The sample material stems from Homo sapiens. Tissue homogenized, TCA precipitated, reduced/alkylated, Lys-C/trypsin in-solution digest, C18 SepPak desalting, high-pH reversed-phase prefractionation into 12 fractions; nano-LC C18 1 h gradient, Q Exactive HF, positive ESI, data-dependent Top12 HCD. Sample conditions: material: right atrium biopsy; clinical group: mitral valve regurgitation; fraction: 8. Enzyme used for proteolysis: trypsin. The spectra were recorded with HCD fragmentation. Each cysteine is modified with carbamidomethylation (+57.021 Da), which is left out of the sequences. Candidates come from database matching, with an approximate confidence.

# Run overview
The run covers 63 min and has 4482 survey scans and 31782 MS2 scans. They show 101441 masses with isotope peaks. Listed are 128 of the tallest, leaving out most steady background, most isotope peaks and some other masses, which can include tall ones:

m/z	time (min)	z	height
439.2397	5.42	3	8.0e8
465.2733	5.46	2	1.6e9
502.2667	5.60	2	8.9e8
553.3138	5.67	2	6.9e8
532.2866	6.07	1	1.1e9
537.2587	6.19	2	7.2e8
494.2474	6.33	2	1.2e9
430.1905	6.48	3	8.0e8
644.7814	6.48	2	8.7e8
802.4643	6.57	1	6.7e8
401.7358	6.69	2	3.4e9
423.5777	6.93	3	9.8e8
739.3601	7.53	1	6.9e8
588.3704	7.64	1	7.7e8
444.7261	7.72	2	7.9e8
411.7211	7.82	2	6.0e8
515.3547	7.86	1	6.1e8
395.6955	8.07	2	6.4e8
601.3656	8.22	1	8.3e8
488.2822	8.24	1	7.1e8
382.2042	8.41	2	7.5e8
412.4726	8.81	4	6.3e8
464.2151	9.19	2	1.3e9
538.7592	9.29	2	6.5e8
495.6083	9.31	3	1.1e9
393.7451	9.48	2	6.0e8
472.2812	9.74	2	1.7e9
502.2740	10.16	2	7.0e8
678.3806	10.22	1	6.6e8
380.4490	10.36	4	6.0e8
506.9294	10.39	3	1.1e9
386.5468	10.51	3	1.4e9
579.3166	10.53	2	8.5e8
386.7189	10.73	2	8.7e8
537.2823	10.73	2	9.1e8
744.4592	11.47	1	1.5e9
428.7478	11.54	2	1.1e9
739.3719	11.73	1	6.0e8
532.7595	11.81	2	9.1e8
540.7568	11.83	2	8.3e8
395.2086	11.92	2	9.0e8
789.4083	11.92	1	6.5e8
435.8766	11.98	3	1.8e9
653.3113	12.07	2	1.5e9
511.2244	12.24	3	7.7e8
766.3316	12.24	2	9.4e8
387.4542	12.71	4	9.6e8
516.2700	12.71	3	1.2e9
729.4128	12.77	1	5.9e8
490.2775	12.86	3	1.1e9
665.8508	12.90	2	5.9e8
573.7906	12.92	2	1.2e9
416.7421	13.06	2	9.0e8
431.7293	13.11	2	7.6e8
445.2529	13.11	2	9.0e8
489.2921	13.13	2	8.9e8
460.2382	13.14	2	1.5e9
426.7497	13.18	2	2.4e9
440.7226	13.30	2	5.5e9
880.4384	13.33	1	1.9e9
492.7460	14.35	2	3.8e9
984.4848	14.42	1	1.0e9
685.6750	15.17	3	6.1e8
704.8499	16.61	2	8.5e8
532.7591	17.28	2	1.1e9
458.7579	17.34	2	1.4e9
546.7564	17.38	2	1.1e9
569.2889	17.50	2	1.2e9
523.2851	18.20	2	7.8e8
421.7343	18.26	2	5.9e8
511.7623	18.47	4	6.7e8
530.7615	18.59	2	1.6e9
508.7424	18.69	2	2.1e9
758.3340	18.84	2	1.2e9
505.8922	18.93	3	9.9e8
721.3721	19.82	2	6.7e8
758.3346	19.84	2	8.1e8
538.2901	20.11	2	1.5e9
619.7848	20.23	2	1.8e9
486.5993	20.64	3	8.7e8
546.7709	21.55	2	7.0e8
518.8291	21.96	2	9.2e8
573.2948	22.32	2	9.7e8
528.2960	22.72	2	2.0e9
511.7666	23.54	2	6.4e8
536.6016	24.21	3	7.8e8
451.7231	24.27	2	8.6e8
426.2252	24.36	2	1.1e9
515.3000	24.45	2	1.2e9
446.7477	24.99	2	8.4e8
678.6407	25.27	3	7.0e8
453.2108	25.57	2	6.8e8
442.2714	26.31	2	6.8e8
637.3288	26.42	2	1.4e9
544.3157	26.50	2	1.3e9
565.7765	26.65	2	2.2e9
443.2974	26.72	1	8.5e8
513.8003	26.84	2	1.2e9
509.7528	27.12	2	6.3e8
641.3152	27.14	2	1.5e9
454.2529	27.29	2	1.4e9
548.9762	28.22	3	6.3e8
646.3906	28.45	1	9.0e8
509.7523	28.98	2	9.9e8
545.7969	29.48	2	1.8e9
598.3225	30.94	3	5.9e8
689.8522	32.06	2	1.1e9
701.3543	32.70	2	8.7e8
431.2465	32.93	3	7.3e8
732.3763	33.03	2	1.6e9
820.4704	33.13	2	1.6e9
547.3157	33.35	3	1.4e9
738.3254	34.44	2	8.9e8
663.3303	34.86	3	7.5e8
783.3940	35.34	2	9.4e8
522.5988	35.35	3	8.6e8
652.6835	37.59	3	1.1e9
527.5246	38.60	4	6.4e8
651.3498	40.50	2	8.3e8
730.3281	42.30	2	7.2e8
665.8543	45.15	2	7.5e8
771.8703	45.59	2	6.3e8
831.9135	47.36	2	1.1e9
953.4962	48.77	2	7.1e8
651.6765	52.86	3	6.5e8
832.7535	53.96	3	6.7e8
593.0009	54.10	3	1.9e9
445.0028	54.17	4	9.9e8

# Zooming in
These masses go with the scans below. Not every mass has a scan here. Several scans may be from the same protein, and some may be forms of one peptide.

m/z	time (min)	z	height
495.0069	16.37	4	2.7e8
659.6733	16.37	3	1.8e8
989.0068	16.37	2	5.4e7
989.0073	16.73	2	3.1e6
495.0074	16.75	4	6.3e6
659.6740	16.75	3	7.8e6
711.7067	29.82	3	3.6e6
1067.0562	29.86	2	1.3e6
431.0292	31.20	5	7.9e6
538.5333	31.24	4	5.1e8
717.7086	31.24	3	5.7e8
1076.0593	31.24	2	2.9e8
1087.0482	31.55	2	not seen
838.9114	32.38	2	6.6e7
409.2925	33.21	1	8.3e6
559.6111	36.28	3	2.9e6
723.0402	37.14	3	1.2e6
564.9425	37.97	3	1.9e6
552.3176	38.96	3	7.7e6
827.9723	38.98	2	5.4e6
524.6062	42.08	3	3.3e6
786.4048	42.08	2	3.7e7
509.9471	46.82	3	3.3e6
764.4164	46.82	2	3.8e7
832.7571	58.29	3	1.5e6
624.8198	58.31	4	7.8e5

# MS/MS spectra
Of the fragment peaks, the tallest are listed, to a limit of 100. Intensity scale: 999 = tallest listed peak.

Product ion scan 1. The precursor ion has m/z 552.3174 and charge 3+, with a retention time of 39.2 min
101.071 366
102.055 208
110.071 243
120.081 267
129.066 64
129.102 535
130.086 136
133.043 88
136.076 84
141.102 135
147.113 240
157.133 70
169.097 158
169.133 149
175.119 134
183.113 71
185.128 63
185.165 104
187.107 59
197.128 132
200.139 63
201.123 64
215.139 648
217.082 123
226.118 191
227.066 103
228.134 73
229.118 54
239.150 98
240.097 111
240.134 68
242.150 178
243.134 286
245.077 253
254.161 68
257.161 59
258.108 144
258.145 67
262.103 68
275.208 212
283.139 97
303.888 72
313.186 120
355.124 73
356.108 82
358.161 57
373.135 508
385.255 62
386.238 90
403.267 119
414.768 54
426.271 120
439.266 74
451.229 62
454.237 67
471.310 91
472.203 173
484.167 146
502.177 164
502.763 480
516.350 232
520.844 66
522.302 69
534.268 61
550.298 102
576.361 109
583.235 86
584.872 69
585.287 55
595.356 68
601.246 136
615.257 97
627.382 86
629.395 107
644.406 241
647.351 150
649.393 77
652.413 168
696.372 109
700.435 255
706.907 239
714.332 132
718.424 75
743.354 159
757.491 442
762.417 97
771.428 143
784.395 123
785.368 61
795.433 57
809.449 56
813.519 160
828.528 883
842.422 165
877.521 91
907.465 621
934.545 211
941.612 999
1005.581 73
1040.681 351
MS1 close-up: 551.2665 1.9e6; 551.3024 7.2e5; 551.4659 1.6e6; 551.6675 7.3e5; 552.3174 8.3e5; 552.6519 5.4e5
Fragment matches:
147.11 y1 +K
275.21 y2 +K
403.27 y3 +Q
516.35 y4 +L
644.41 y5 +Q
757.49 y6 +L
828.53 y7 +A
414.77 y7++
941.61 y8 +L
471.31 y8++
1040.68 y9 +V
520.84 y9++
584.87 y10++ +Q
649.39 y11++ +E
706.91 y12++ +D
771.43 y13++ +E
243.13 b2 +IE
358.16 b3 +D
615.26 b5 +EQ
714.33 b6 +V
129.10 y1-H2O
130.09 y1-NH3
385.26 y3-H2O
386.24 y3-NH3
627.38 y5-NH3
576.36 y10-NH3++
762.42 y13-H2O++
215.14 a2
313.19 int(ALQ)
355.12 int(DEQ-H2O)
373.14 int(DEQ)
426.27 int(LALQ)
472.20 int(DEQV)
502.18 int(EDEQ)
101.07 imm Q
102.06 imm E
Match: IEDEQVLALQLQKK (99%)

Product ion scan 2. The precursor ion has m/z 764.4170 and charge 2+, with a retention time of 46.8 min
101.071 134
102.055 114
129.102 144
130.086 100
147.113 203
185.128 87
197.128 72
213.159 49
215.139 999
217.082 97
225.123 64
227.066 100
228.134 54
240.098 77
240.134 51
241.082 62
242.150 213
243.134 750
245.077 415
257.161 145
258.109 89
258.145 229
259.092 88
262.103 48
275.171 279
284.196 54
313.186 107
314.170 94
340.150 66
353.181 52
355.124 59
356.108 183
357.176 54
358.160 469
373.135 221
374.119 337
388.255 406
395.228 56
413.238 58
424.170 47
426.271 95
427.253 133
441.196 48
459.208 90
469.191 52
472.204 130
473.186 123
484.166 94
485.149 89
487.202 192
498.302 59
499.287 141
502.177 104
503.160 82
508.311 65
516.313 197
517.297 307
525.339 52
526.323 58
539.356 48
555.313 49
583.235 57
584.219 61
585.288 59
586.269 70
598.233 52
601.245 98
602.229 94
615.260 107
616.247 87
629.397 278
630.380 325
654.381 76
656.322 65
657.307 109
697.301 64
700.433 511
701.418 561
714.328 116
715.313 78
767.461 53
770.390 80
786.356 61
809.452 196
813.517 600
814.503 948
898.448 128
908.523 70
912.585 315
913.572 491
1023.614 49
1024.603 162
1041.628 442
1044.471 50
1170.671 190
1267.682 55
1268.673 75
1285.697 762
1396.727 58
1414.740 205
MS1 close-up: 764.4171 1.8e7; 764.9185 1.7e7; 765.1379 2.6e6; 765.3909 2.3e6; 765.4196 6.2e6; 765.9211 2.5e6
Relative to scan 1, this peptide measures about 127.11 Da lighter. Recurring here: scan 1's b2, b3, b5, b6 and y1. Moved by the same mass: scan 1's y5 to 517.30 (y4 here), y6 to 630.38 (y5 here), y7 to 701.42 (y6 here), y8 to 814.50 (y7 here), y9 to 913.57 (y8 here).
Fragment matches:
147.11 y1 +K
275.17 y2 +Q
388.26 y3 +L
517.30 y4 +Q[+0.9840]
630.38 y5 +L
701.42 y6 +A
814.50 y7 +L
913.57 y8 +V
1041.63 y9 +Q
1170.67 y10 +E
1285.70 y11 +D
1414.74 y12 +E
243.13 b2 +IE
358.16 b3 +D
487.20 b4 +E
615.26 b5 +Q
714.33 b6 +V
898.45 b8 +LA
129.10 y1-H2O
130.09 y1-NH3
257.16 y2-H2O
258.15 y2-NH3
499.29 y4-H2O
1024.60 y9-NH3
1267.68 y11-H2O
1268.67 y11-NH3
1396.73 y12-H2O
225.12 b2-H2O
340.15 b3-H2O
469.19 b4-H2O
598.23 b5-NH3
697.30 b6-NH3
215.14 a2
459.21 a4
185.13 int(LA)
213.16 int(VL)
217.08 int(ED-CO)
227.07 int(ED-H2O)
228.13 int(QV)
240.10 int(EQ-H2O)
242.15 int(LQ)
245.08 int(ED)
258.11 int(EQ)
284.20 int(VLA)
314.17 int(ALQ[+0.9840])
355.12 int(DEQ-H2O)
356.11 int(EDE-H2O)
357.18 int(EQV)
373.14 int(DEQ)
374.12 int(EDE)
427.25 int(LALQ[+0.9840])
472.20 int(DEQV)
502.18 int(EDEQ)
101.07 imm Q
102.06 imm E
Match: IEDEQVLALQ[+0.9840]LQK (70%); IEDEQ[+0.9840]VLALQLQK (10%); other (20%)
The doubt is over which residue is modified.

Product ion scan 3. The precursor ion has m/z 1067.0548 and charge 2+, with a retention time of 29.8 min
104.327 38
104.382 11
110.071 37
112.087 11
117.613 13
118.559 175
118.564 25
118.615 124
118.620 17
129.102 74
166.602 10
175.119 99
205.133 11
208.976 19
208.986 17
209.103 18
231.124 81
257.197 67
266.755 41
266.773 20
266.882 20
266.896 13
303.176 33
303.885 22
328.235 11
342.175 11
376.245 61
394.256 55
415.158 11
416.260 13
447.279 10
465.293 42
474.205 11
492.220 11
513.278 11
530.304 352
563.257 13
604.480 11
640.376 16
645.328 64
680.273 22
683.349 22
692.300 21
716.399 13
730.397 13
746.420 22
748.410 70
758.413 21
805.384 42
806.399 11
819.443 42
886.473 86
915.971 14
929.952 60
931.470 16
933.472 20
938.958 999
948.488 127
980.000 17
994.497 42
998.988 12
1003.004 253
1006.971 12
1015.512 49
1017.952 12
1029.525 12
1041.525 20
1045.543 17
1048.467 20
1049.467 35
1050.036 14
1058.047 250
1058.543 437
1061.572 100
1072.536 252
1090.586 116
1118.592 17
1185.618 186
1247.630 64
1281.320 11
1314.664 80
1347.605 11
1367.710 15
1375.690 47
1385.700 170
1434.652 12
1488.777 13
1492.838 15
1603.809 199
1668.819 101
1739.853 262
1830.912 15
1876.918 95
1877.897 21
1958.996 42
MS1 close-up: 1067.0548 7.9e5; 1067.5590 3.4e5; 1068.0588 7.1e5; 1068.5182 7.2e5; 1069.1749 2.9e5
Fragment matches:
175.12 y1 +R
303.18 y2 +Q
416.26 y3 +L
530.30 y4 +N
645.33 y5 +D
758.41 y6 +I
886.47 y7 +Q
1015.51 y8 +E
1072.54 y9 +G
1185.62 y10 +L
1314.66 y11 +E
1385.70 y12 +A
1668.82 y15 +D[-18.0106]SV
1739.85 y16 +A
1876.92 y17 +H
938.96 y17++
1003.00 y18++ +K
257.20 b2 +KK
394.26 b3 +H
465.29 b4 +A
748.41 b7 +D[-18.0106]SV
819.44 b8 +A
948.49 b9 +E
1061.57 b10 +L
1118.59 b11 +G
1247.63 b12 +E
1375.69 b13 +Q
1488.78 b14 +I
1603.81 b15 +D
1830.91 b17 +NL
915.97 b17++
1959.00 b18 +Q
980.00 b18++
513.28 y4-NH3
929.95 y17-H2O++
994.50 y18-NH3++
376.25 b3-H2O
447.28 b4-H2O
730.40 b7-H2O
931.47 b9-NH3
1058.05 p-H2O++
1058.54 p-NH3++
209.10 int(HA)
110.07 imm H
112.09 imm R-NH3
Match: KKHAD[-18.0106]SVAELGEQIDNLQR (80%); KKHADS[-18.0106]VAELGEQIDNLQR (5%)
The doubt is over which residue is modified.

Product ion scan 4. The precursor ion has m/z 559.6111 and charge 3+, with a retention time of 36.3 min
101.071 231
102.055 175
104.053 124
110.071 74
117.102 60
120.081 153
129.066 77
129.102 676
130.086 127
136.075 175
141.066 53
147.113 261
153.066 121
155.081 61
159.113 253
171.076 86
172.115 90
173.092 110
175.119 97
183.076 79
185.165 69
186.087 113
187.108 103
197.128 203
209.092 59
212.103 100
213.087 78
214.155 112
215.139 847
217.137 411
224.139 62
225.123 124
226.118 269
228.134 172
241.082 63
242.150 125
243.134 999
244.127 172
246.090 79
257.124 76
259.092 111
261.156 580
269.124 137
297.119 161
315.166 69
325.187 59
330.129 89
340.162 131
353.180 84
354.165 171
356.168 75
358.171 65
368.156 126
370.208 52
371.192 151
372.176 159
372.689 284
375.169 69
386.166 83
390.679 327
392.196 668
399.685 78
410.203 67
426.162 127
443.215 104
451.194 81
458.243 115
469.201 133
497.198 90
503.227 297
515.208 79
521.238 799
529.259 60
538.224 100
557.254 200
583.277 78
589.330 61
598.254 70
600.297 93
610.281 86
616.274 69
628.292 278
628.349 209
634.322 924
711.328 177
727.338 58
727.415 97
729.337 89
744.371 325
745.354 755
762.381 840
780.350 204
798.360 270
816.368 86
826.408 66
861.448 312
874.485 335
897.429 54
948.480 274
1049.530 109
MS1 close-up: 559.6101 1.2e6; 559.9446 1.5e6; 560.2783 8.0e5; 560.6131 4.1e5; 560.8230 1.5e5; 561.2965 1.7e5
Fragment matches:
147.11 y1 +K
261.16 y2 +N
392.20 y3 +M
521.24 y4 +E
634.32 y5 +I
762.38 y6 +Q
861.45 y7 +V
948.48 y8 +S
1049.53 y9 +T
243.13 b2 +LE
372.18 b3 +E
443.22 b4 +A
557.25 b6 +GG
628.29 b7 +A
729.34 b8 +T
816.37 b9 +S
129.10 y1-H2O
130.09 y1-NH3
244.13 y2-NH3
375.17 y3-NH3
503.23 y4-H2O
744.37 y6-H2O
745.35 y6-NH3
372.69 y6-H2O++
225.12 b2-H2O
354.17 b3-H2O
610.28 b7-H2O
711.33 b8-H2O
798.36 b9-H2O
897.43 b10-H2O
215.14 a2
529.26 a6
600.30 a7
129.07 int(AG)
155.08 int(AT-H2O)
159.11 int(SV-CO)
173.09 int(AT)
186.09 int(AGG)
187.11 int(SV)
214.16 int(QI-CO)
228.13 int(VQ)
241.08 int(EE-H2O)
242.15 int(QI)
246.09 int(MN)
257.12 int(AGGA)
259.09 int(EE)
315.17 int(SVQ)
330.13 int(EEA)
353.18 int(QIE-H2O)
371.19 int(QIE)
101.07 imm Q
102.06 imm E
104.05 imm M
Match: LEEAGGATSVQIEMNK (99%)

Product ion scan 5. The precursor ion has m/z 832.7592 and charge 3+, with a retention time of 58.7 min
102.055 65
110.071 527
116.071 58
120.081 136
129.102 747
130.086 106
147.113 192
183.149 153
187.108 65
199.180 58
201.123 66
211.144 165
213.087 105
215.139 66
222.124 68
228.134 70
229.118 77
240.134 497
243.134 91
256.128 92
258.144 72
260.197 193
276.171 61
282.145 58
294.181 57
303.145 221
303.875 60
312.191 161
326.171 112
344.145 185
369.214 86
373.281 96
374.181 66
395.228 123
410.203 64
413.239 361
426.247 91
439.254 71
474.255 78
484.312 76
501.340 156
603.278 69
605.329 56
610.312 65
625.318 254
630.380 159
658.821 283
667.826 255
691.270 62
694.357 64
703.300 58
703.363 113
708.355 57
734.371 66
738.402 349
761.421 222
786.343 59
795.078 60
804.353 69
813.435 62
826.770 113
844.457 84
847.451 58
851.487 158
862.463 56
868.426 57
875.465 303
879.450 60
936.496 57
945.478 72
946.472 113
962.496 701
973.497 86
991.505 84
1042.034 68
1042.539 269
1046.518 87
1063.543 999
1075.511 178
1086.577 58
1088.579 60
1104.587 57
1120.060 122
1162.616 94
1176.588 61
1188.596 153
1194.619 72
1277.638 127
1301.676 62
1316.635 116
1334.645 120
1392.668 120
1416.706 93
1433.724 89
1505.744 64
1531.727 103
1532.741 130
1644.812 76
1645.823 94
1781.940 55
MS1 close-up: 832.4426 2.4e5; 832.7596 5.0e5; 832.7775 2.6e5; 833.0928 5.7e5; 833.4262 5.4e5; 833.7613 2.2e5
Fragment matches:
147.11 y1 +K
260.20 y2 +I
373.28 y3 +I
501.34 y4 +Q
630.38 y5 +E
761.42 y6 +M
875.47 y7 +N
962.50 y8 +S
1063.54 y9 +T
1162.62 y10 +V
1277.64 y11 +D
1392.67 y12 +D
1505.74 y13 +L
1120.06 y19++
258.14 b2 +EK
862.46 b7
991.51 b8 +E
1104.59 b9 +L
610.31 b10++ +D
1334.65 b11 +D
667.83 b11++
1433.72 b12 +V
868.43 b15++ +TSN
129.10 y1-H2O
130.09 y1-NH3
484.31 y4-NH3
945.48 y8-NH3
1046.52 y9-NH3
240.13 b2-H2O
603.28 b5-H2O
844.46 b7-H2O
973.50 b8-H2O
1086.58 b9-H2O
1316.64 b11-H2O
658.82 b11-H2O++
708.36 b12-H2O++
102.06 a1
201.12 int(VT)
215.14 int(LE-CO)
229.12 int(LD)
243.13 int(LE)
276.17 int(FK)
344.15 int(LDD)
120.08 imm F
Match: EKSEFKLELDDVTSNMEQIIK (99%)

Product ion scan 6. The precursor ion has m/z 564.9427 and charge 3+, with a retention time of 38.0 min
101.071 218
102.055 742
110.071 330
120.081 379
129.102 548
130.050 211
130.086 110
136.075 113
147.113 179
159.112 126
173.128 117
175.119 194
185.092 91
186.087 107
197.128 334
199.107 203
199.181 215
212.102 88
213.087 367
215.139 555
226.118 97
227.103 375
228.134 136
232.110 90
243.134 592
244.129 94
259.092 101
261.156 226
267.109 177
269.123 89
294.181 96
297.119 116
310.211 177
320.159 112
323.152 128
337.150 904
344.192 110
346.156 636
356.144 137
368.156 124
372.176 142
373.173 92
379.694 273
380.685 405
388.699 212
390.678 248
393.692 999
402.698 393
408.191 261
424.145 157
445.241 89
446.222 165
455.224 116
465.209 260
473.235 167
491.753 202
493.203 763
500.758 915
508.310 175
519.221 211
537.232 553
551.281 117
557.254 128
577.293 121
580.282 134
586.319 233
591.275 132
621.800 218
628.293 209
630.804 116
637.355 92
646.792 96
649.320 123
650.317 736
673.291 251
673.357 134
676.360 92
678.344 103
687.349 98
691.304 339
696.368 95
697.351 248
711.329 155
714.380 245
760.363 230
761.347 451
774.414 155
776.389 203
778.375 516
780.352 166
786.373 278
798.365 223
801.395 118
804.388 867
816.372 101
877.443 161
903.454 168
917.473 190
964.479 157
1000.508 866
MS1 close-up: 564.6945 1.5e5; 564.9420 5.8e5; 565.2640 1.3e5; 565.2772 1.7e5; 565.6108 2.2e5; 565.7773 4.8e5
Relative to scan 4, this peptide measures about 15.99 Da heavier. Recurring here: that scan's b2, b3, b6, b7, b9, y1 and y2. Shifted by that mass: that scan's y3 to 408.19, y4 to 537.23, y5 to 650.32, y6 to 778.38, y7 to 877.44.
Fragment matches:
147.11 y1 +K
261.16 y2 +N
408.19 y3 +M[+15.9949]
537.23 y4 +E
269.12 y4++
650.32 y5 +I
778.38 y6 +Q
877.44 y7 +V
964.48 y8 +S
243.13 b2 +LE
372.18 b3 +E
557.25 b6 +AGG
628.29 b7 +A
816.37 b9 +TS
129.10 y1-H2O
130.09 y1-NH3
244.13 y2-NH3
344.19 y3-CH4SO
473.24 y4-CH4SO
519.22 y4-H2O
586.32 y5-CH4SO
714.38 y6-CH4SO
760.36 y6-H2O
761.35 y6-NH3
380.69 y6-H2O++
711.33 b8-H2O
798.37 b9-H2O
215.14 a2
186.09 int(AGG)
101.07 imm Q
102.06 imm E
Match: LEEAGGATSVQIEM[+15.9949]NK (99%)

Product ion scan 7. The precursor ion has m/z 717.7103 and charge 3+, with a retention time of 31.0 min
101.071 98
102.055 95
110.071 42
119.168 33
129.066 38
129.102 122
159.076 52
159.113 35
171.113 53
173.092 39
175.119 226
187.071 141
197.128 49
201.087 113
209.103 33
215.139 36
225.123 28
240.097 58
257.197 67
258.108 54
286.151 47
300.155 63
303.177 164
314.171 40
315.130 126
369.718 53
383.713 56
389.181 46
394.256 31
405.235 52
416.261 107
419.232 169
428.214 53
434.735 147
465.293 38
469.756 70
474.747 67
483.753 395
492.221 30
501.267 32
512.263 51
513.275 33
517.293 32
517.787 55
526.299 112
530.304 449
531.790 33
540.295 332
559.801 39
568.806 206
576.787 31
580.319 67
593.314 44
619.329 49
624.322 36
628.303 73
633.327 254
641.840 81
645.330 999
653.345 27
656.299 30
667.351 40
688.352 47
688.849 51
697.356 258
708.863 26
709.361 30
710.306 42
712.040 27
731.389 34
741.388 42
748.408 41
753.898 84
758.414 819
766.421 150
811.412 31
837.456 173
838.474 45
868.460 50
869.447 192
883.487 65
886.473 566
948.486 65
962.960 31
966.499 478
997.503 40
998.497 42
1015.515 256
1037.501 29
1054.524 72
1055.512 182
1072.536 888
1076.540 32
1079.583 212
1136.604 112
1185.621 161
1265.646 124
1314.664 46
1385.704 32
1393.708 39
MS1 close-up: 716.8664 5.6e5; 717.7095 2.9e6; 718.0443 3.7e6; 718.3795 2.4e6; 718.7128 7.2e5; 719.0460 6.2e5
Fragment matches:
175.12 y1 +R
303.18 y2 +Q
416.26 y3 +L
530.30 y4 +N
645.33 y5 +D
758.41 y6 +I
886.47 y7 +Q
1015.52 y8 +E
1072.54 y9 +G
1185.62 y10 +L
593.31 y10++
1314.66 y11 +E
1385.70 y12 +A
257.20 b2 +KK
129.10 b2++
394.26 b3 +H
465.29 b4 +A
580.32 b5 +D
667.35 b6 +S
766.42 b7 +V
383.71 b7++
837.46 b8 +A
419.23 b8++
966.50 b9 +E
483.75 b9++
1079.58 b10 +L
540.30 b10++
1136.60 b11 +G
568.81 b11++
1265.65 b12 +E
633.33 b12++
1393.71 b13 +Q
697.36 b13++
753.90 b14++ +I
811.41 b15++ +D
286.15 y2-NH3
513.28 y4-NH3
628.30 y5-NH3
741.39 y6-NH3
868.46 y7-H2O
869.45 y7-NH3
434.74 y7-H2O++
997.50 y8-H2O
998.50 y8-NH3
1054.52 y9-H2O
1055.51 y9-NH3
748.41 b7-H2O
948.49 b9-H2O
474.75 b9-H2O++
559.80 b11-H2O++
624.32 b12-H2O++
688.35 b13-H2O++
688.85 b13-NH3++
712.04 p-NH3+++
159.08 int(AD-CO)
171.11 int(VA)
173.09 int(AE-CO)
187.07 int(AD)
201.09 int(AE)
209.10 int(HA)
240.10 int(EQ-H2O)
258.11 int(EQ)
300.16 int(VAE)
314.17 int(AEL)
315.13 int(GEQ)
428.21 int(LGEQ)
101.07 imm Q
102.06 imm E
110.07 imm H
Match: KKHADSVAELGEQIDNLQR (99%)

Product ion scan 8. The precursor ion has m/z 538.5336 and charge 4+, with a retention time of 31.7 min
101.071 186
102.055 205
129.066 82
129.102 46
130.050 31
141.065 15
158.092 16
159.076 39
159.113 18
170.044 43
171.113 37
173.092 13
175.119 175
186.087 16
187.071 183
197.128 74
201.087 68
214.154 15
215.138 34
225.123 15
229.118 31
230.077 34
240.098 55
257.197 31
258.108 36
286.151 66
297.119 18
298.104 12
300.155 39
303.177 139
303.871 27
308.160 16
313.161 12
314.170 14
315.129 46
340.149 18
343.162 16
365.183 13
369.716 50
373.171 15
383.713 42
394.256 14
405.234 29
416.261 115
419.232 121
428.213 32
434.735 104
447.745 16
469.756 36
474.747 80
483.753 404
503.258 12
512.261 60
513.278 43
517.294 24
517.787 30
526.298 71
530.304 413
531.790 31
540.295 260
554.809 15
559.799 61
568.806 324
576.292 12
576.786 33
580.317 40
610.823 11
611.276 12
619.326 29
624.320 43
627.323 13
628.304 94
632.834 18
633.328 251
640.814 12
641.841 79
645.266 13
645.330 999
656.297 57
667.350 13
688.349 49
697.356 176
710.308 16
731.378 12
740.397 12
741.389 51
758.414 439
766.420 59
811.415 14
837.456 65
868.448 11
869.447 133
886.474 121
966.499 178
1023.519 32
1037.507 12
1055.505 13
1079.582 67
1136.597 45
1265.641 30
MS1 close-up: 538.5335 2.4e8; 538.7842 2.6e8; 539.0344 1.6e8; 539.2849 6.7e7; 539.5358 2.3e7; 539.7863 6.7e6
The same neutral mass as scan 7, in a different charge state. Shared peaks include scan 7's b15++, y1, y2, y3, y4, y5, y6 and y7.
Fragment matches:
175.12 y1 +R
303.18 y2 +Q
416.26 y3 +L
530.30 y4 +N
645.33 y5 +D
758.41 y6 +I
886.47 y7 +Q
257.20 b2 +KK
129.10 b2++
394.26 b3 +H
580.32 b5 +AD
667.35 b6 +S
766.42 b7 +V
383.71 b7++
837.46 b8 +A
419.23 b8++
966.50 b9 +E
483.75 b9++
1079.58 b10 +L
540.30 b10++
1136.60 b11 +G
568.81 b11++
1265.64 b12 +E
633.33 b12++
697.36 b13++ +Q
811.42 b15++ +ID
158.09 y1-NH3
286.15 y2-NH3
513.28 y4-NH3
627.32 y5-H2O
628.30 y5-NH3
740.40 y6-H2O
741.39 y6-NH3
869.45 y7-NH3
434.74 y7-H2O++
1055.51 y9-NH3
474.75 b9-H2O++
559.80 b11-H2O++
624.32 b12-H2O++
688.35 b13-H2O++
159.08 int(AD-CO)
171.11 int(VA)
173.09 int(AE-CO)
187.07 int(AD)
201.09 int(AE)
229.12 int(ID)
230.08 int(DN)
240.10 int(EQ-H2O)
258.11 int(EQ)
297.12 int(GEQ-H2O)
300.16 int(VAE)
314.17 int(AEL)
315.13 int(GEQ)
343.16 int(IDN)
373.17 int(ADSV)
428.21 int(LGEQ)
101.07 imm Q
102.06 imm E
Match: KKHADSVAELGEQIDNLQR (99%)

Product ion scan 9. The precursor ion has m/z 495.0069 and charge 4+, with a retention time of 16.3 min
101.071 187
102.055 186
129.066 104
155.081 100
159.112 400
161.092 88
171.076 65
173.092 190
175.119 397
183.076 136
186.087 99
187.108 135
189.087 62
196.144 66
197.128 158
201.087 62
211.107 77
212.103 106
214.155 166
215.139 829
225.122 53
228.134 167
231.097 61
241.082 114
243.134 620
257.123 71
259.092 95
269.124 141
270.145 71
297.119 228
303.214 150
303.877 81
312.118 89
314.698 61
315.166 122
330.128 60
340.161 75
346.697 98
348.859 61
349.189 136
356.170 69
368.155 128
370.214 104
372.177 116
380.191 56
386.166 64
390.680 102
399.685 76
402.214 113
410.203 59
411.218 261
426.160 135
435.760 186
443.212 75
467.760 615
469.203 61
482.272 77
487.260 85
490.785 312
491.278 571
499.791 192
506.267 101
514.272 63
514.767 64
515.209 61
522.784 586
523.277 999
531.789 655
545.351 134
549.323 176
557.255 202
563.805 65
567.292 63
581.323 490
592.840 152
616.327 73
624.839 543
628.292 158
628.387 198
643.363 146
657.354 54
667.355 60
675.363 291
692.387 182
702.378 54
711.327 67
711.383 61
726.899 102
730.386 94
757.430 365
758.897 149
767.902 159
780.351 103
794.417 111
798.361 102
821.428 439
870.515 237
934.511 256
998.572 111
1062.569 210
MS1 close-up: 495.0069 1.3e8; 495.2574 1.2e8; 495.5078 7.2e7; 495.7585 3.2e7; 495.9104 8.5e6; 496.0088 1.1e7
Against scan 6, this peptide measures about 284.19 Da heavier. Shared peaks include that scan's b2, b3, b6 and b7. Moved by the same mass, divided by the ion's charge: that scan's y2 to 545.35 (y4 here), y3 to 692.39 (y5 here), y4 to 821.43 (y6 here), y4++ to 411.22 (y6++ here), y5 to 934.51 (y7 here).
Fragment matches:
175.12 y1 +R
303.21 y2 +K
545.35 y4 +NK
692.39 y5 +M[+15.9949]
346.70 y5++
821.43 y6 +E
411.22 y6++
934.51 y7 +I
467.76 y7++
1062.57 y8 +Q
531.79 y8++
581.32 y9++ +V
624.84 y10++ +S
675.36 y11++ +T
767.90 y14++ +GGA
243.13 b2 +LE
372.18 b3 +E
443.21 b4 +A
557.26 b6 +GG
628.29 b7 +A
628.39 y5-CH4SO
314.70 y5-CH4SO++
757.43 y6-CH4SO
402.21 y6-H2O++
870.52 y7-CH4SO
435.76 y7-CH4SO++
998.57 y8-CH4SO
499.79 y8-CH4SO++
522.78 y8-H2O++
523.28 y8-NH3++
549.32 y9-CH4SO++
592.84 y10-CH4SO++
616.33 y10-NH3++
643.36 y11-CH4SO++
730.39 y13-H2O++
758.90 y14-H2O++
794.42 y15-H2O++
225.12 b2-H2O
711.33 b8-H2O
798.36 b9-H2O
215.14 a2
129.07 int(AG)
155.08 int(AT-H2O)
159.11 int(SV-CO)
161.09 int(TS-CO)
171.08 int(TS-H2O)
173.09 int(AT)
183.08 int(EA-H2O)
186.09 int(AGG)
187.11 int(SV)
189.09 int(TS)
201.09 int(EA)
228.13 int(VQ)
231.10 int(EE-CO)
241.08 int(EE-H2O)
257.12 int(AGGA)
259.09 int(EE)
312.12 int(EEA-H2O)
315.17 int(SVQ)
330.13 int(EEA)
101.07 imm Q
102.06 imm E
Match: LEEAGGATSVQIEM[+15.9949]NKKR (99%)

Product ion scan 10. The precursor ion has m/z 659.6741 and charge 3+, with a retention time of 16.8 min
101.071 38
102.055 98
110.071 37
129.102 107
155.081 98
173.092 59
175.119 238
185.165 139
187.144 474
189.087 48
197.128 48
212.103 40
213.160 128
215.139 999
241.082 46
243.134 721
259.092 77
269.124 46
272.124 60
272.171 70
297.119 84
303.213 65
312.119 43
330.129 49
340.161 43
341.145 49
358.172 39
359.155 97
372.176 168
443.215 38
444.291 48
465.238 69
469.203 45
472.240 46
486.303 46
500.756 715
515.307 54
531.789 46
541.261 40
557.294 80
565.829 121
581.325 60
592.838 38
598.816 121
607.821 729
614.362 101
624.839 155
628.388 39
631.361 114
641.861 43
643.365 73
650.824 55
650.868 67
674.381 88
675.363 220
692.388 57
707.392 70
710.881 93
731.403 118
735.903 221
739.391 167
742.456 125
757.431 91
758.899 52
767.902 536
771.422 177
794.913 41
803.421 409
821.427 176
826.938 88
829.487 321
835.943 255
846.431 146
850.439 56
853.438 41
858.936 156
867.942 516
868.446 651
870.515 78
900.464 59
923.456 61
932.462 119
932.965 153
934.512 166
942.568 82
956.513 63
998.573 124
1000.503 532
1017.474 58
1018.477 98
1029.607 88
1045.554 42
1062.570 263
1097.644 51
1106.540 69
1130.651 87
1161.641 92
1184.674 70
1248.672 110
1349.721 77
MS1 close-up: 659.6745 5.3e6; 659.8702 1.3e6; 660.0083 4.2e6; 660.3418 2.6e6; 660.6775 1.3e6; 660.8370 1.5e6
Same neutral mass as scan 9, at another charge and at about the same time. Recurring here: that scan's y6, y7, y8, y8++, y9++, y10++, y11++ and y14++.
Fragment matches:
175.12 y1 +R
303.21 y2 +K
692.39 y5 +M[+15.9949]NK
821.43 y6 +E
934.51 y7 +I
1062.57 y8 +Q
531.79 y8++
1161.64 y9 +V
581.33 y9++
1248.67 y10 +S
624.84 y10++
1349.72 y11 +T
675.36 y11++
710.88 y12++ +A
739.39 y13++ +G
767.90 y14++ +G
803.42 y15++ +A
867.94 y16++ +E
932.46 y17++ +E
243.13 b2 +LE
372.18 b3 +E
443.22 b4 +A
628.39 y5-CH4SO
757.43 y6-CH4SO
870.52 y7-CH4SO
998.57 y8-CH4SO
1097.64 y9-CH4SO
1184.67 y10-CH4SO
592.84 y10-CH4SO++
643.37 y11-CH4SO++
707.39 y13-CH4SO++
735.90 y14-CH4SO++
758.90 y14-H2O++
771.42 y15-CH4SO++
794.91 y15-NH3++
835.94 y16-CH4SO++
858.94 y16-H2O++
900.46 y17-CH4SO++
923.46 y17-H2O++
215.14 a2
155.08 int(AT-H2O)
173.09 int(AT)
189.09 int(TS)
241.08 int(EE-H2O)
259.09 int(EE)
312.12 int(EEA-H2O)
330.13 int(EEA)
101.07 imm Q
102.06 imm E
868.45 y16++ iso1
932.97 y17++ iso1
Match: LEEAGGATSVQIEM[+15.9949]NKKR (99%)

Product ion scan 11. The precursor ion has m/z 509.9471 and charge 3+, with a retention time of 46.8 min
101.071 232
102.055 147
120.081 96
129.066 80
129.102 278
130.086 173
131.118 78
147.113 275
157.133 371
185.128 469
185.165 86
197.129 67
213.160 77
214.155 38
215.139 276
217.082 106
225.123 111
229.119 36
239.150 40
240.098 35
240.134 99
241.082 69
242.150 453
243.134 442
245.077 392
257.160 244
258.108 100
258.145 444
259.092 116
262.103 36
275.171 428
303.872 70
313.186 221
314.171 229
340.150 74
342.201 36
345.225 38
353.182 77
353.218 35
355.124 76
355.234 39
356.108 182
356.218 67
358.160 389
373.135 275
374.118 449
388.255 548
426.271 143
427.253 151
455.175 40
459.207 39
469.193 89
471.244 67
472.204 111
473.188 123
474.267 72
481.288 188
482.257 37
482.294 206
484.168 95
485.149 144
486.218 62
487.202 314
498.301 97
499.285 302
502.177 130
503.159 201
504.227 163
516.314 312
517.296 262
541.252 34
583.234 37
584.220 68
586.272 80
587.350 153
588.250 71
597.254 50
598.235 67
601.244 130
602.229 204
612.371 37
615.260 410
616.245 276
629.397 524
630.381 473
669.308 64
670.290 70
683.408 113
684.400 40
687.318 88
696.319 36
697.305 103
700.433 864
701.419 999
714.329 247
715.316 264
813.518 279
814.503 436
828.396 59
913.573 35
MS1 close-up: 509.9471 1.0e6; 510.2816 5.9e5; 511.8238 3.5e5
Relative to scan 1, this peptide measures about 127.11 Da lighter. Recurring here: scan 1's b2, b3, b5, b6 and y1. Shifted by that mass: that scan's y5 to 517.30 (y4 here), y6 to 630.38 (y5 here), y7 to 701.42 (y6 here), y8 to 814.50 (y7 here), y9 to 913.57 (y8 here).
Fragment matches:
147.11 y1 +K
275.17 y2 +Q
388.26 y3 +L
517.30 y4 +Q[+0.9840]
630.38 y5 +L
701.42 y6 +A
814.50 y7 +L
913.57 y8 +V
243.13 b2 +IE
358.16 b3 +D
487.20 b4 +E
615.26 b5 +Q
714.33 b6 +V
129.10 y1-H2O
130.09 y1-NH3
257.16 y2-H2O
258.15 y2-NH3
499.29 y4-H2O
225.12 b2-H2O
340.15 b3-H2O
469.19 b4-H2O
597.25 b5-H2O
598.24 b5-NH3
696.32 b6-H2O
697.31 b6-NH3
215.14 a2
459.21 a4
314.17 int(ALQ[+0.9840])
355.12 int(DEQ-H2O)
356.11 int(EDE-H2O)
356.22 int(LQ[+0.9840]L)
373.14 int(DEQ)
374.12 int(EDE)
427.25 int(LALQ[+0.9840])
472.20 int(DEQV)
502.18 int(EDEQ)
101.07 imm Q
102.06 imm E
Match: IEDEQVLALQ[+0.9840]LQK (50%); IEDEQ[+0.9840]VLALQLQK (5%); other (45%)
The doubt is over which residue is modified.

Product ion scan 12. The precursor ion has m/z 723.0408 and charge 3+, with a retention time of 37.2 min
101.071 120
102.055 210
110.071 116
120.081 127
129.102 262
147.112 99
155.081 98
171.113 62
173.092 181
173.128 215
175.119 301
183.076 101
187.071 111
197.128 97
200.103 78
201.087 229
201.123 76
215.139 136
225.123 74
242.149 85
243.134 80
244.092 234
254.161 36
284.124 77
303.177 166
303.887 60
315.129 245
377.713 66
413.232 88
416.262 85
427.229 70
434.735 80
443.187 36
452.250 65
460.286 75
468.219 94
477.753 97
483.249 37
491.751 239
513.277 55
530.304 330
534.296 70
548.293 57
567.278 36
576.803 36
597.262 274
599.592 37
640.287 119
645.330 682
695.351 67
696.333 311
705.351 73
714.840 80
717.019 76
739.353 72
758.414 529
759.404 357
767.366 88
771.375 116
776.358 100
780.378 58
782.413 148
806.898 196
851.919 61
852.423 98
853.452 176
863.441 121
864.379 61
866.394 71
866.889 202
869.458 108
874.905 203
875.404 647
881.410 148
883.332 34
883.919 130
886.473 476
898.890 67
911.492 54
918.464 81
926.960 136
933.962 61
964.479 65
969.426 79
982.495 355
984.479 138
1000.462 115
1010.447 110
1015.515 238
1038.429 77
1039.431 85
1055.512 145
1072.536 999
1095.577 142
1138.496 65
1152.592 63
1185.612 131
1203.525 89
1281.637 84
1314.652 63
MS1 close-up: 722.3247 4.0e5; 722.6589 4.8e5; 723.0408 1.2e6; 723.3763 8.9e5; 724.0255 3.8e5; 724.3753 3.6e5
Relative to scan 7, this peptide measures about 15.99 Da heavier. The peaks in common include scan 7's y4, y5, y6, y7, y8, y9, y10 and y11. Shifted by that mass, divided by the ion's charge: scan 7's b7 to 782.41, b8 to 853.45, b8++ to 427.23, b9 to 982.50, b9++ to 491.75.
Fragment matches:
175.12 y1 +R
303.18 y2 +Q
416.26 y3 +L
530.30 y4 +N
645.33 y5 +D
758.41 y6 +I
886.47 y7 +Q
1015.52 y8 +E
1072.54 y9 +G
1185.61 y10 +L
1314.65 y11 +E
129.10 b2++ +KK
782.41 b7
853.45 b8 +A
427.23 b8++
982.50 b9 +E
491.75 b9++
1095.58 b10 +L
548.29 b10++
1152.59 b11 +G
576.80 b11++
1281.64 b12 +E
705.35 b13++ +Q
513.28 y4-NH3
434.74 y7-H2O++
1055.51 y9-NH3
964.48 b9-H2O
171.11 int(VA)
173.09 int(AE-CO)
183.08 int(AE-H2O)
187.07 int(AD)
201.09 int(AE)
215.14 int(EL-CO)
225.12 int(EL-H2O)
242.15 int(QI)
243.13 int(EL)
315.13 int(GEQ)
468.22 int(KH[+15.9949]AD)
101.07 imm Q
102.06 imm E
110.07 imm H
Match: KKH[+15.9949]ADSVAELGEQIDNLQR (65%); other (35%)

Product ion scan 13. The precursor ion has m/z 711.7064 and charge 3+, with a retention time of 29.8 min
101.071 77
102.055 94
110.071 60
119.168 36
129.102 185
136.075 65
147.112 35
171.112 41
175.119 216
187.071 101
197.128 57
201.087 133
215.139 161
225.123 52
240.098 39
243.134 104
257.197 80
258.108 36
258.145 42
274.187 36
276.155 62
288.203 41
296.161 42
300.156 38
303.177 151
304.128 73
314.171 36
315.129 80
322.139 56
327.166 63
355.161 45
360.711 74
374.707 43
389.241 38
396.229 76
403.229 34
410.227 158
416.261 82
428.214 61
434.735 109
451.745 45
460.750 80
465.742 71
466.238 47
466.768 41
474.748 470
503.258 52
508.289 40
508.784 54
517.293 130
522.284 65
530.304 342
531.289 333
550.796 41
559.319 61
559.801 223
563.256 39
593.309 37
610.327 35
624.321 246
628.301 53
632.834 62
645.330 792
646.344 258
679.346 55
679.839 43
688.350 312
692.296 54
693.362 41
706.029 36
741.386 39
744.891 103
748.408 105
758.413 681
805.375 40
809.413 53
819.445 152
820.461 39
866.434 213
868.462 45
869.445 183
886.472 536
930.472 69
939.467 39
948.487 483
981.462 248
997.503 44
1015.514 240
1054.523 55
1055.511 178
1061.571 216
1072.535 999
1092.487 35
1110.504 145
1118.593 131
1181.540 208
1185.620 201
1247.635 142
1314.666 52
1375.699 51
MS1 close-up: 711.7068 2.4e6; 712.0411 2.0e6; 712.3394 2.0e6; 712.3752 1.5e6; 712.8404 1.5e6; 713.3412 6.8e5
Compared with scan 8, the neutral mass is about 18.01 Da lighter. Recurring here: that scan's b2++, y1, y2, y3, y4, y5, y6 and y7. Shifted by that mass, divided by the ion's charge: scan 8's b7 to 748.41, b7++ to 374.71, b8 to 819.45, b8++ to 410.23, b9 to 948.49.
Fragment matches:
175.12 y1 +R
303.18 y2 +Q
416.26 y3 +L
530.30 y4 +N
645.33 y5 +D
758.41 y6 +I
886.47 y7 +Q
1015.51 y8 +E
1072.54 y9 +G
1185.62 y10 +L
593.31 y10++
1314.67 y11 +E
257.20 b2 +KK
129.10 b2++
748.41 b7
374.71 b7++
819.45 b8 +A
410.23 b8++
948.49 b9 +E
474.75 b9++
1061.57 b10 +L
531.29 b10++
1118.59 b11 +G
559.80 b11++
1247.64 b12 +E
624.32 b12++
1375.70 b13 +Q
688.35 b13++
744.89 b14++ +I
628.30 y5-NH3
741.39 y6-NH3
868.46 y7-H2O
869.45 y7-NH3
434.74 y7-H2O++
997.50 y8-H2O
1054.52 y9-H2O
1055.51 y9-NH3
930.47 b9-H2O
465.74 b9-H2O++
466.24 b9-NH3++
522.28 b10-H2O++
550.80 b11-H2O++
679.35 b13-H2O++
679.84 b13-NH3++
706.03 p-NH3+++
171.11 int(VA)
187.07 int(GE)
201.09 int(AE)
215.14 int(EL-CO)
225.12 int(EL-H2O)
240.10 int(EQ-H2O)
243.13 int(EL)
258.11 int(EQ)
258.15 int(SVA)
296.16 int(AEL-H2O)
300.16 int(VAE)
314.17 int(AEL)
315.13 int(GEQ)
355.16 int(AD[-18.0106]SV)
428.21 int(LGEQ)
101.07 imm Q
102.06 imm E
110.07 imm H
Match: KKHAD[-18.0106]SVAELGEQIDNLQR (75%); KKHADS[-18.0106]VAELGEQIDNLQR (5%); other (20%)
The doubt is over which residue is modified.

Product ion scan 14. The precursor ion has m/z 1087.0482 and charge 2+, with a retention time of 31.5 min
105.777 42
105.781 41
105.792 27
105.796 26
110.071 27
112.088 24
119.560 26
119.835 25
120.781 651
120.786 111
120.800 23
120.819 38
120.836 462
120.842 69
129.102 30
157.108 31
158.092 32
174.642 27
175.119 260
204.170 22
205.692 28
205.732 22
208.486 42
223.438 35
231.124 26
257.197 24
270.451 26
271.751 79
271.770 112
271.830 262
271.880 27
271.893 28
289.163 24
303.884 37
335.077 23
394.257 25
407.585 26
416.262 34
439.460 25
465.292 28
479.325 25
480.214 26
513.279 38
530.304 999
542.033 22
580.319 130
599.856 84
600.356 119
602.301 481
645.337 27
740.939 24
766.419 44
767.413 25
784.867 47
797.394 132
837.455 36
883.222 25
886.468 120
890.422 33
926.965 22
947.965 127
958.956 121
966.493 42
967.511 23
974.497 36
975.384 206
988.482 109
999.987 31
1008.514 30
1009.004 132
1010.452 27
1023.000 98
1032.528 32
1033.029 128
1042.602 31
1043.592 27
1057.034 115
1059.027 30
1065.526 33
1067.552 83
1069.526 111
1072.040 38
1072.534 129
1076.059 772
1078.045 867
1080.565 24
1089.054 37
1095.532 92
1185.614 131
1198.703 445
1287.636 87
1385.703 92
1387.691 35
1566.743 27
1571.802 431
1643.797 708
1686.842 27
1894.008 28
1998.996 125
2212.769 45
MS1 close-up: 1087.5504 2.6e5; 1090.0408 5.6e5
Against scan 7, this peptide measures about 21.97 Da heavier. The peaks in common include scan 7's y1, y3, y4, y5, y7, y9, y10 and y12. Moved by the same mass: scan 7's b5 to 602.30, b9 to 988.48, b12 to 1287.64.
Fragment matches:
175.12 y1 +R
416.26 y3 +LQ
530.30 y4 +N
645.34 y5 +D
886.47 y7 +QI
1072.53 y9 +GE
1185.61 y10 +L
1385.70 y12 +AE
1571.80 y14 +SV
890.42 y16++ +AD[+21.9819]
958.96 y17++ +H
1023.00 y18++ +K
257.20 b2 +KK
394.26 b3 +H
465.29 b4 +A
602.30 b5 +D[+21.9819]
988.48 b9
1287.64 b12 +LGE
1643.80 b15 +QID
1999.00 b18 +NLQ
999.99 b18++
157.11 y1-H2O
158.09 y1-NH3
513.28 y4-NH3
926.97 b17-H2O++
1078.05 p-H2O++
110.07 imm H
112.09 imm R-NH3
Match: KKHADSVAELGEQIDNLQR and a sodium ion in place of a proton (+21.982 Da), position not fixed by the fragments (90%)

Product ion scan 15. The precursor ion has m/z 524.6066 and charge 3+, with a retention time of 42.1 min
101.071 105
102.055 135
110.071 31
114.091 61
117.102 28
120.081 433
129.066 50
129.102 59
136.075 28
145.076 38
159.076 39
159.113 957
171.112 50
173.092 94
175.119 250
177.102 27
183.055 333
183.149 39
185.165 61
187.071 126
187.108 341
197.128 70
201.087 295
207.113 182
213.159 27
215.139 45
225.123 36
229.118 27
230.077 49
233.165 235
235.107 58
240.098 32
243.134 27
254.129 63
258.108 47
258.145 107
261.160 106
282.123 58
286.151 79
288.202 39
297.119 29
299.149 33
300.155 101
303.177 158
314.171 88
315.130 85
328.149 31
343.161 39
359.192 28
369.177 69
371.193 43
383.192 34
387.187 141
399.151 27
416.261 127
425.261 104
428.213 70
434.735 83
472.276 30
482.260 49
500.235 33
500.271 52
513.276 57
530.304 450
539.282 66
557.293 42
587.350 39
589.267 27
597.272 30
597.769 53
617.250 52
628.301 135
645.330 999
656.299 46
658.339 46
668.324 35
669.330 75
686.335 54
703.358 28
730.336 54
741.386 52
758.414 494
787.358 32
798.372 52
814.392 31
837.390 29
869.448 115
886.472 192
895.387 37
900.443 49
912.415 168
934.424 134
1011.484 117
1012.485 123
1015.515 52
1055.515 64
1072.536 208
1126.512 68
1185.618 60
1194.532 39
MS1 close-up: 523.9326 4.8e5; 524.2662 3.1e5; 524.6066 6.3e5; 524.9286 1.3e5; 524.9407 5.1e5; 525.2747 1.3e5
Relative to scan 8, this peptide measures about 579.31 Da lighter. Recurring here: scan 8's y1, y2, y3, y4, y5, y6 and y7. Moved by the same mass: scan 8's b7 to 187.11 (b2 here), b8 to 258.15 (b3 here), b9 to 387.19 (b4 here), b10 to 500.27 (b5 here), b11 to 557.29 (b6 here).
Fragment matches:
175.12 y1 +R
303.18 y2 +Q
416.26 y3 +L
530.30 y4 +N
645.33 y5 +D
758.41 y6 +I
886.47 y7 +Q
1015.52 y8 +E
1072.54 y9 +G
1185.62 y10 +L
187.11 b2 +SV
258.15 b3 +A
387.19 b4 +E
500.27 b5 +L
557.29 b6 +G
686.34 b7 +E
814.39 b8 +Q
286.15 y2-NH3
513.28 y4-NH3
628.30 y5-NH3
741.39 y6-NH3
869.45 y7-NH3
434.74 y7-H2O++
1055.52 y9-NH3
369.18 b4-H2O
482.26 b5-H2O
539.28 b6-H2O
668.32 b7-H2O
159.11 a2
359.19 a4
472.28 a5
658.34 a7
159.08 int(GE-CO)
171.11 int(VA)
173.09 int(AE-CO)
187.07 int(GE)
201.09 int(AE)
215.14 int(EL-CO)
225.12 int(EL-H2O)
229.12 int(ID)
230.08 int(DN)
240.10 int(EQ-H2O)
243.13 int(EL)
258.11 int(EQ)
297.12 int(GEQ-H2O)
300.16 int(VAE)
314.17 int(AEL)
315.13 int(GEQ)
343.16 int(IDN)
371.19 int(EQI)
428.21 int(LGEQ)
101.07 imm Q
102.06 imm E
Match: SVAELGEQIDNLQR (99%)

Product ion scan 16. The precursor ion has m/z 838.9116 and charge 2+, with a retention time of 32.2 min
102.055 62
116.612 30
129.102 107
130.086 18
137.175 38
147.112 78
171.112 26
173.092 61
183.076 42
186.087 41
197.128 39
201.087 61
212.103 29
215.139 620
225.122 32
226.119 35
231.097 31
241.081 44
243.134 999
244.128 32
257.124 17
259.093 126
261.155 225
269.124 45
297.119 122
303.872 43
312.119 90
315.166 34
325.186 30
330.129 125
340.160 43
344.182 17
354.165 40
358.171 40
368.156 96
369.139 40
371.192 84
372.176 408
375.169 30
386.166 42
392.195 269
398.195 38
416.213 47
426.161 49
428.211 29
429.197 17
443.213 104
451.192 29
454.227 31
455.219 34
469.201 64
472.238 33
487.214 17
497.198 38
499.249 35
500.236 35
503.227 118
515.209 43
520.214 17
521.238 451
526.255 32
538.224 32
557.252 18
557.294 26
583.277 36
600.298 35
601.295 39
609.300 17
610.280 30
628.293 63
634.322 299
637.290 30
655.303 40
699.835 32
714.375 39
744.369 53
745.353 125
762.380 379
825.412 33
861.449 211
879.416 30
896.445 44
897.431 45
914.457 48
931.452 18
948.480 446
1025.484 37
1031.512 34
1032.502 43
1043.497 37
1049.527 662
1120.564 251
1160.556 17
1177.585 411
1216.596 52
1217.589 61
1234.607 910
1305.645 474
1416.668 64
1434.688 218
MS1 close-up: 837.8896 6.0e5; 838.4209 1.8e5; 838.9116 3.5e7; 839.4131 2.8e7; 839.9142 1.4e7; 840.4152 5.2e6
The same neutral mass as scan 4, in a different charge state, but 4 min earlier. The peaks in common include scan 4's y2, y3, y4, y5, y6, y7, y8 and y9.
Fragment matches:
147.11 y1 +K
261.16 y2 +N
392.20 y3 +M
521.24 y4 +E
634.32 y5 +I
762.38 y6 +Q
861.45 y7 +V
948.48 y8 +S
1049.53 y9 +T
1120.56 y10 +A
1177.59 y11 +G
1234.61 y12 +G
1305.65 y13 +A
1434.69 y14 +E
243.13 b2 +LE
372.18 b3 +E
443.21 b4 +A
500.24 b5 +G
557.25 b6 +G
628.29 b7 +A
1043.50 b11
1416.67 b14 +IEM
129.10 y1-H2O
130.09 y1-NH3
244.13 y2-NH3
375.17 y3-NH3
503.23 y4-H2O
744.37 y6-H2O
745.35 y6-NH3
931.45 y8-NH3
1031.51 y9-H2O
1032.50 y9-NH3
1160.56 y11-NH3
1216.60 y12-H2O
1217.59 y12-NH3
609.30 y12-NH3++
225.12 b2-H2O
354.17 b3-H2O
610.28 b7-H2O
897.43 b10-H2O
1025.48 b11-H2O
215.14 a2
344.18 a3
472.24 a5
600.30 a7
173.09 int(AT)
183.08 int(EA-H2O)
186.09 int(AGG)
201.09 int(EA)
231.10 int(EE-CO)
241.08 int(EE-H2O)
257.12 int(AGGA)
259.09 int(EE)
312.12 int(EEA-H2O)
315.17 int(SVQ)
330.13 int(EEA)
371.19 int(QIE)
416.21 int(TSVQ)
102.06 imm E
Match: LEEAGGATSVQIEMNK (99%)

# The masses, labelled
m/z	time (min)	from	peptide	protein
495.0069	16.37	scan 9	LEEAGGATSVQIEM[+15.9949]NKKR	MYH6 (or a close relative)
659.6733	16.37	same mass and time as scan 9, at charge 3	LEEAGGATSVQIEM[+15.9949]NKKR	MYH6 (or a close relative)
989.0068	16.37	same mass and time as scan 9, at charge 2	LEEAGGATSVQIEM[+15.9949]NKKR	MYH6 (or a close relative)
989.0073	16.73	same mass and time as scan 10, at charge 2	LEEAGGATSVQIEM[+15.9949]NKKR	MYH6 (or a close relative)
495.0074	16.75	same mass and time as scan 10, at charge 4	LEEAGGATSVQIEM[+15.9949]NKKR	MYH6 (or a close relative)
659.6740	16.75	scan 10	LEEAGGATSVQIEM[+15.9949]NKKR	MYH6 (or a close relative)
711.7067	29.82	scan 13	KKHAD[-18.0106]SVAELGEQIDNLQR (site uncertain)	MYH6 (or a close relative)
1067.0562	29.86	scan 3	KKHAD[-18.0106]SVAELGEQIDNLQR (site uncertain)	MYH6 (or a close relative)
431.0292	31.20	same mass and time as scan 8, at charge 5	KKHADSVAELGEQIDNLQR	MYH6 (or a close relative)
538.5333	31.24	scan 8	KKHADSVAELGEQIDNLQR	MYH6 (or a close relative)
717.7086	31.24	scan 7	KKHADSVAELGEQIDNLQR	MYH6 (or a close relative)
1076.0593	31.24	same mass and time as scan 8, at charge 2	KKHADSVAELGEQIDNLQR	MYH6 (or a close relative)
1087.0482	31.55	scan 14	KKHADSVAELGEQIDNLQR with a sodium ion in place of a proton (+21.982 Da) (unlocalised)	MYH6 (or a close relative)
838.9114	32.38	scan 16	LEEAGGATSVQIEMNK	MYH6 (or a close relative)
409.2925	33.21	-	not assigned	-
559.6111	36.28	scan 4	LEEAGGATSVQIEMNK	MYH6 (or a close relative)
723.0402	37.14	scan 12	KKH[+15.9949]ADSVAELGEQIDNLQR (uncertain)	MYH6 (or a close relative), if the peptide is right
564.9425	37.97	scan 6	LEEAGGATSVQIEM[+15.9949]NK	MYH6 (or a close relative)
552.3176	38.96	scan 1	IEDEQVLALQLQKK	MYH6
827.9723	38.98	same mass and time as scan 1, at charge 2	IEDEQVLALQLQKK	MYH6
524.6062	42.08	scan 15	SVAELGEQIDNLQR	MYH6 (or a close relative)
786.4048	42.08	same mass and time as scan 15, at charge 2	SVAELGEQIDNLQR	MYH6 (or a close relative)
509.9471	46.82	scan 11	IEDEQVLALQ[+0.9840]LQK (uncertain)	MYH6, if the peptide is right
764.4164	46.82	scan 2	IEDEQVLALQ[+0.9840]LQK (uncertain)	MYH6, if the peptide is right
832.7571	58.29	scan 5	EKSEFKLELDDVTSNMEQIIK	MYH6 (or a close relative)
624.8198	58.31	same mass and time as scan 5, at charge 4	EKSEFKLELDDVTSNMEQIIK	MYH6 (or a close relative)

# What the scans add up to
- Scans 1, 3, 4, 5, 6, 7, 8, 9, 10, 13, 14, 15 and 16: 6 peptides of Myosin-6 (MYH6, P13533). These scans cover residues 1096-1109, 1152-1169, 1196-1214 and 1222-1242 of its 1939 residues. 5 of the peptides could also come from a close relative. Scans 2, 11 and 12 may belong here too.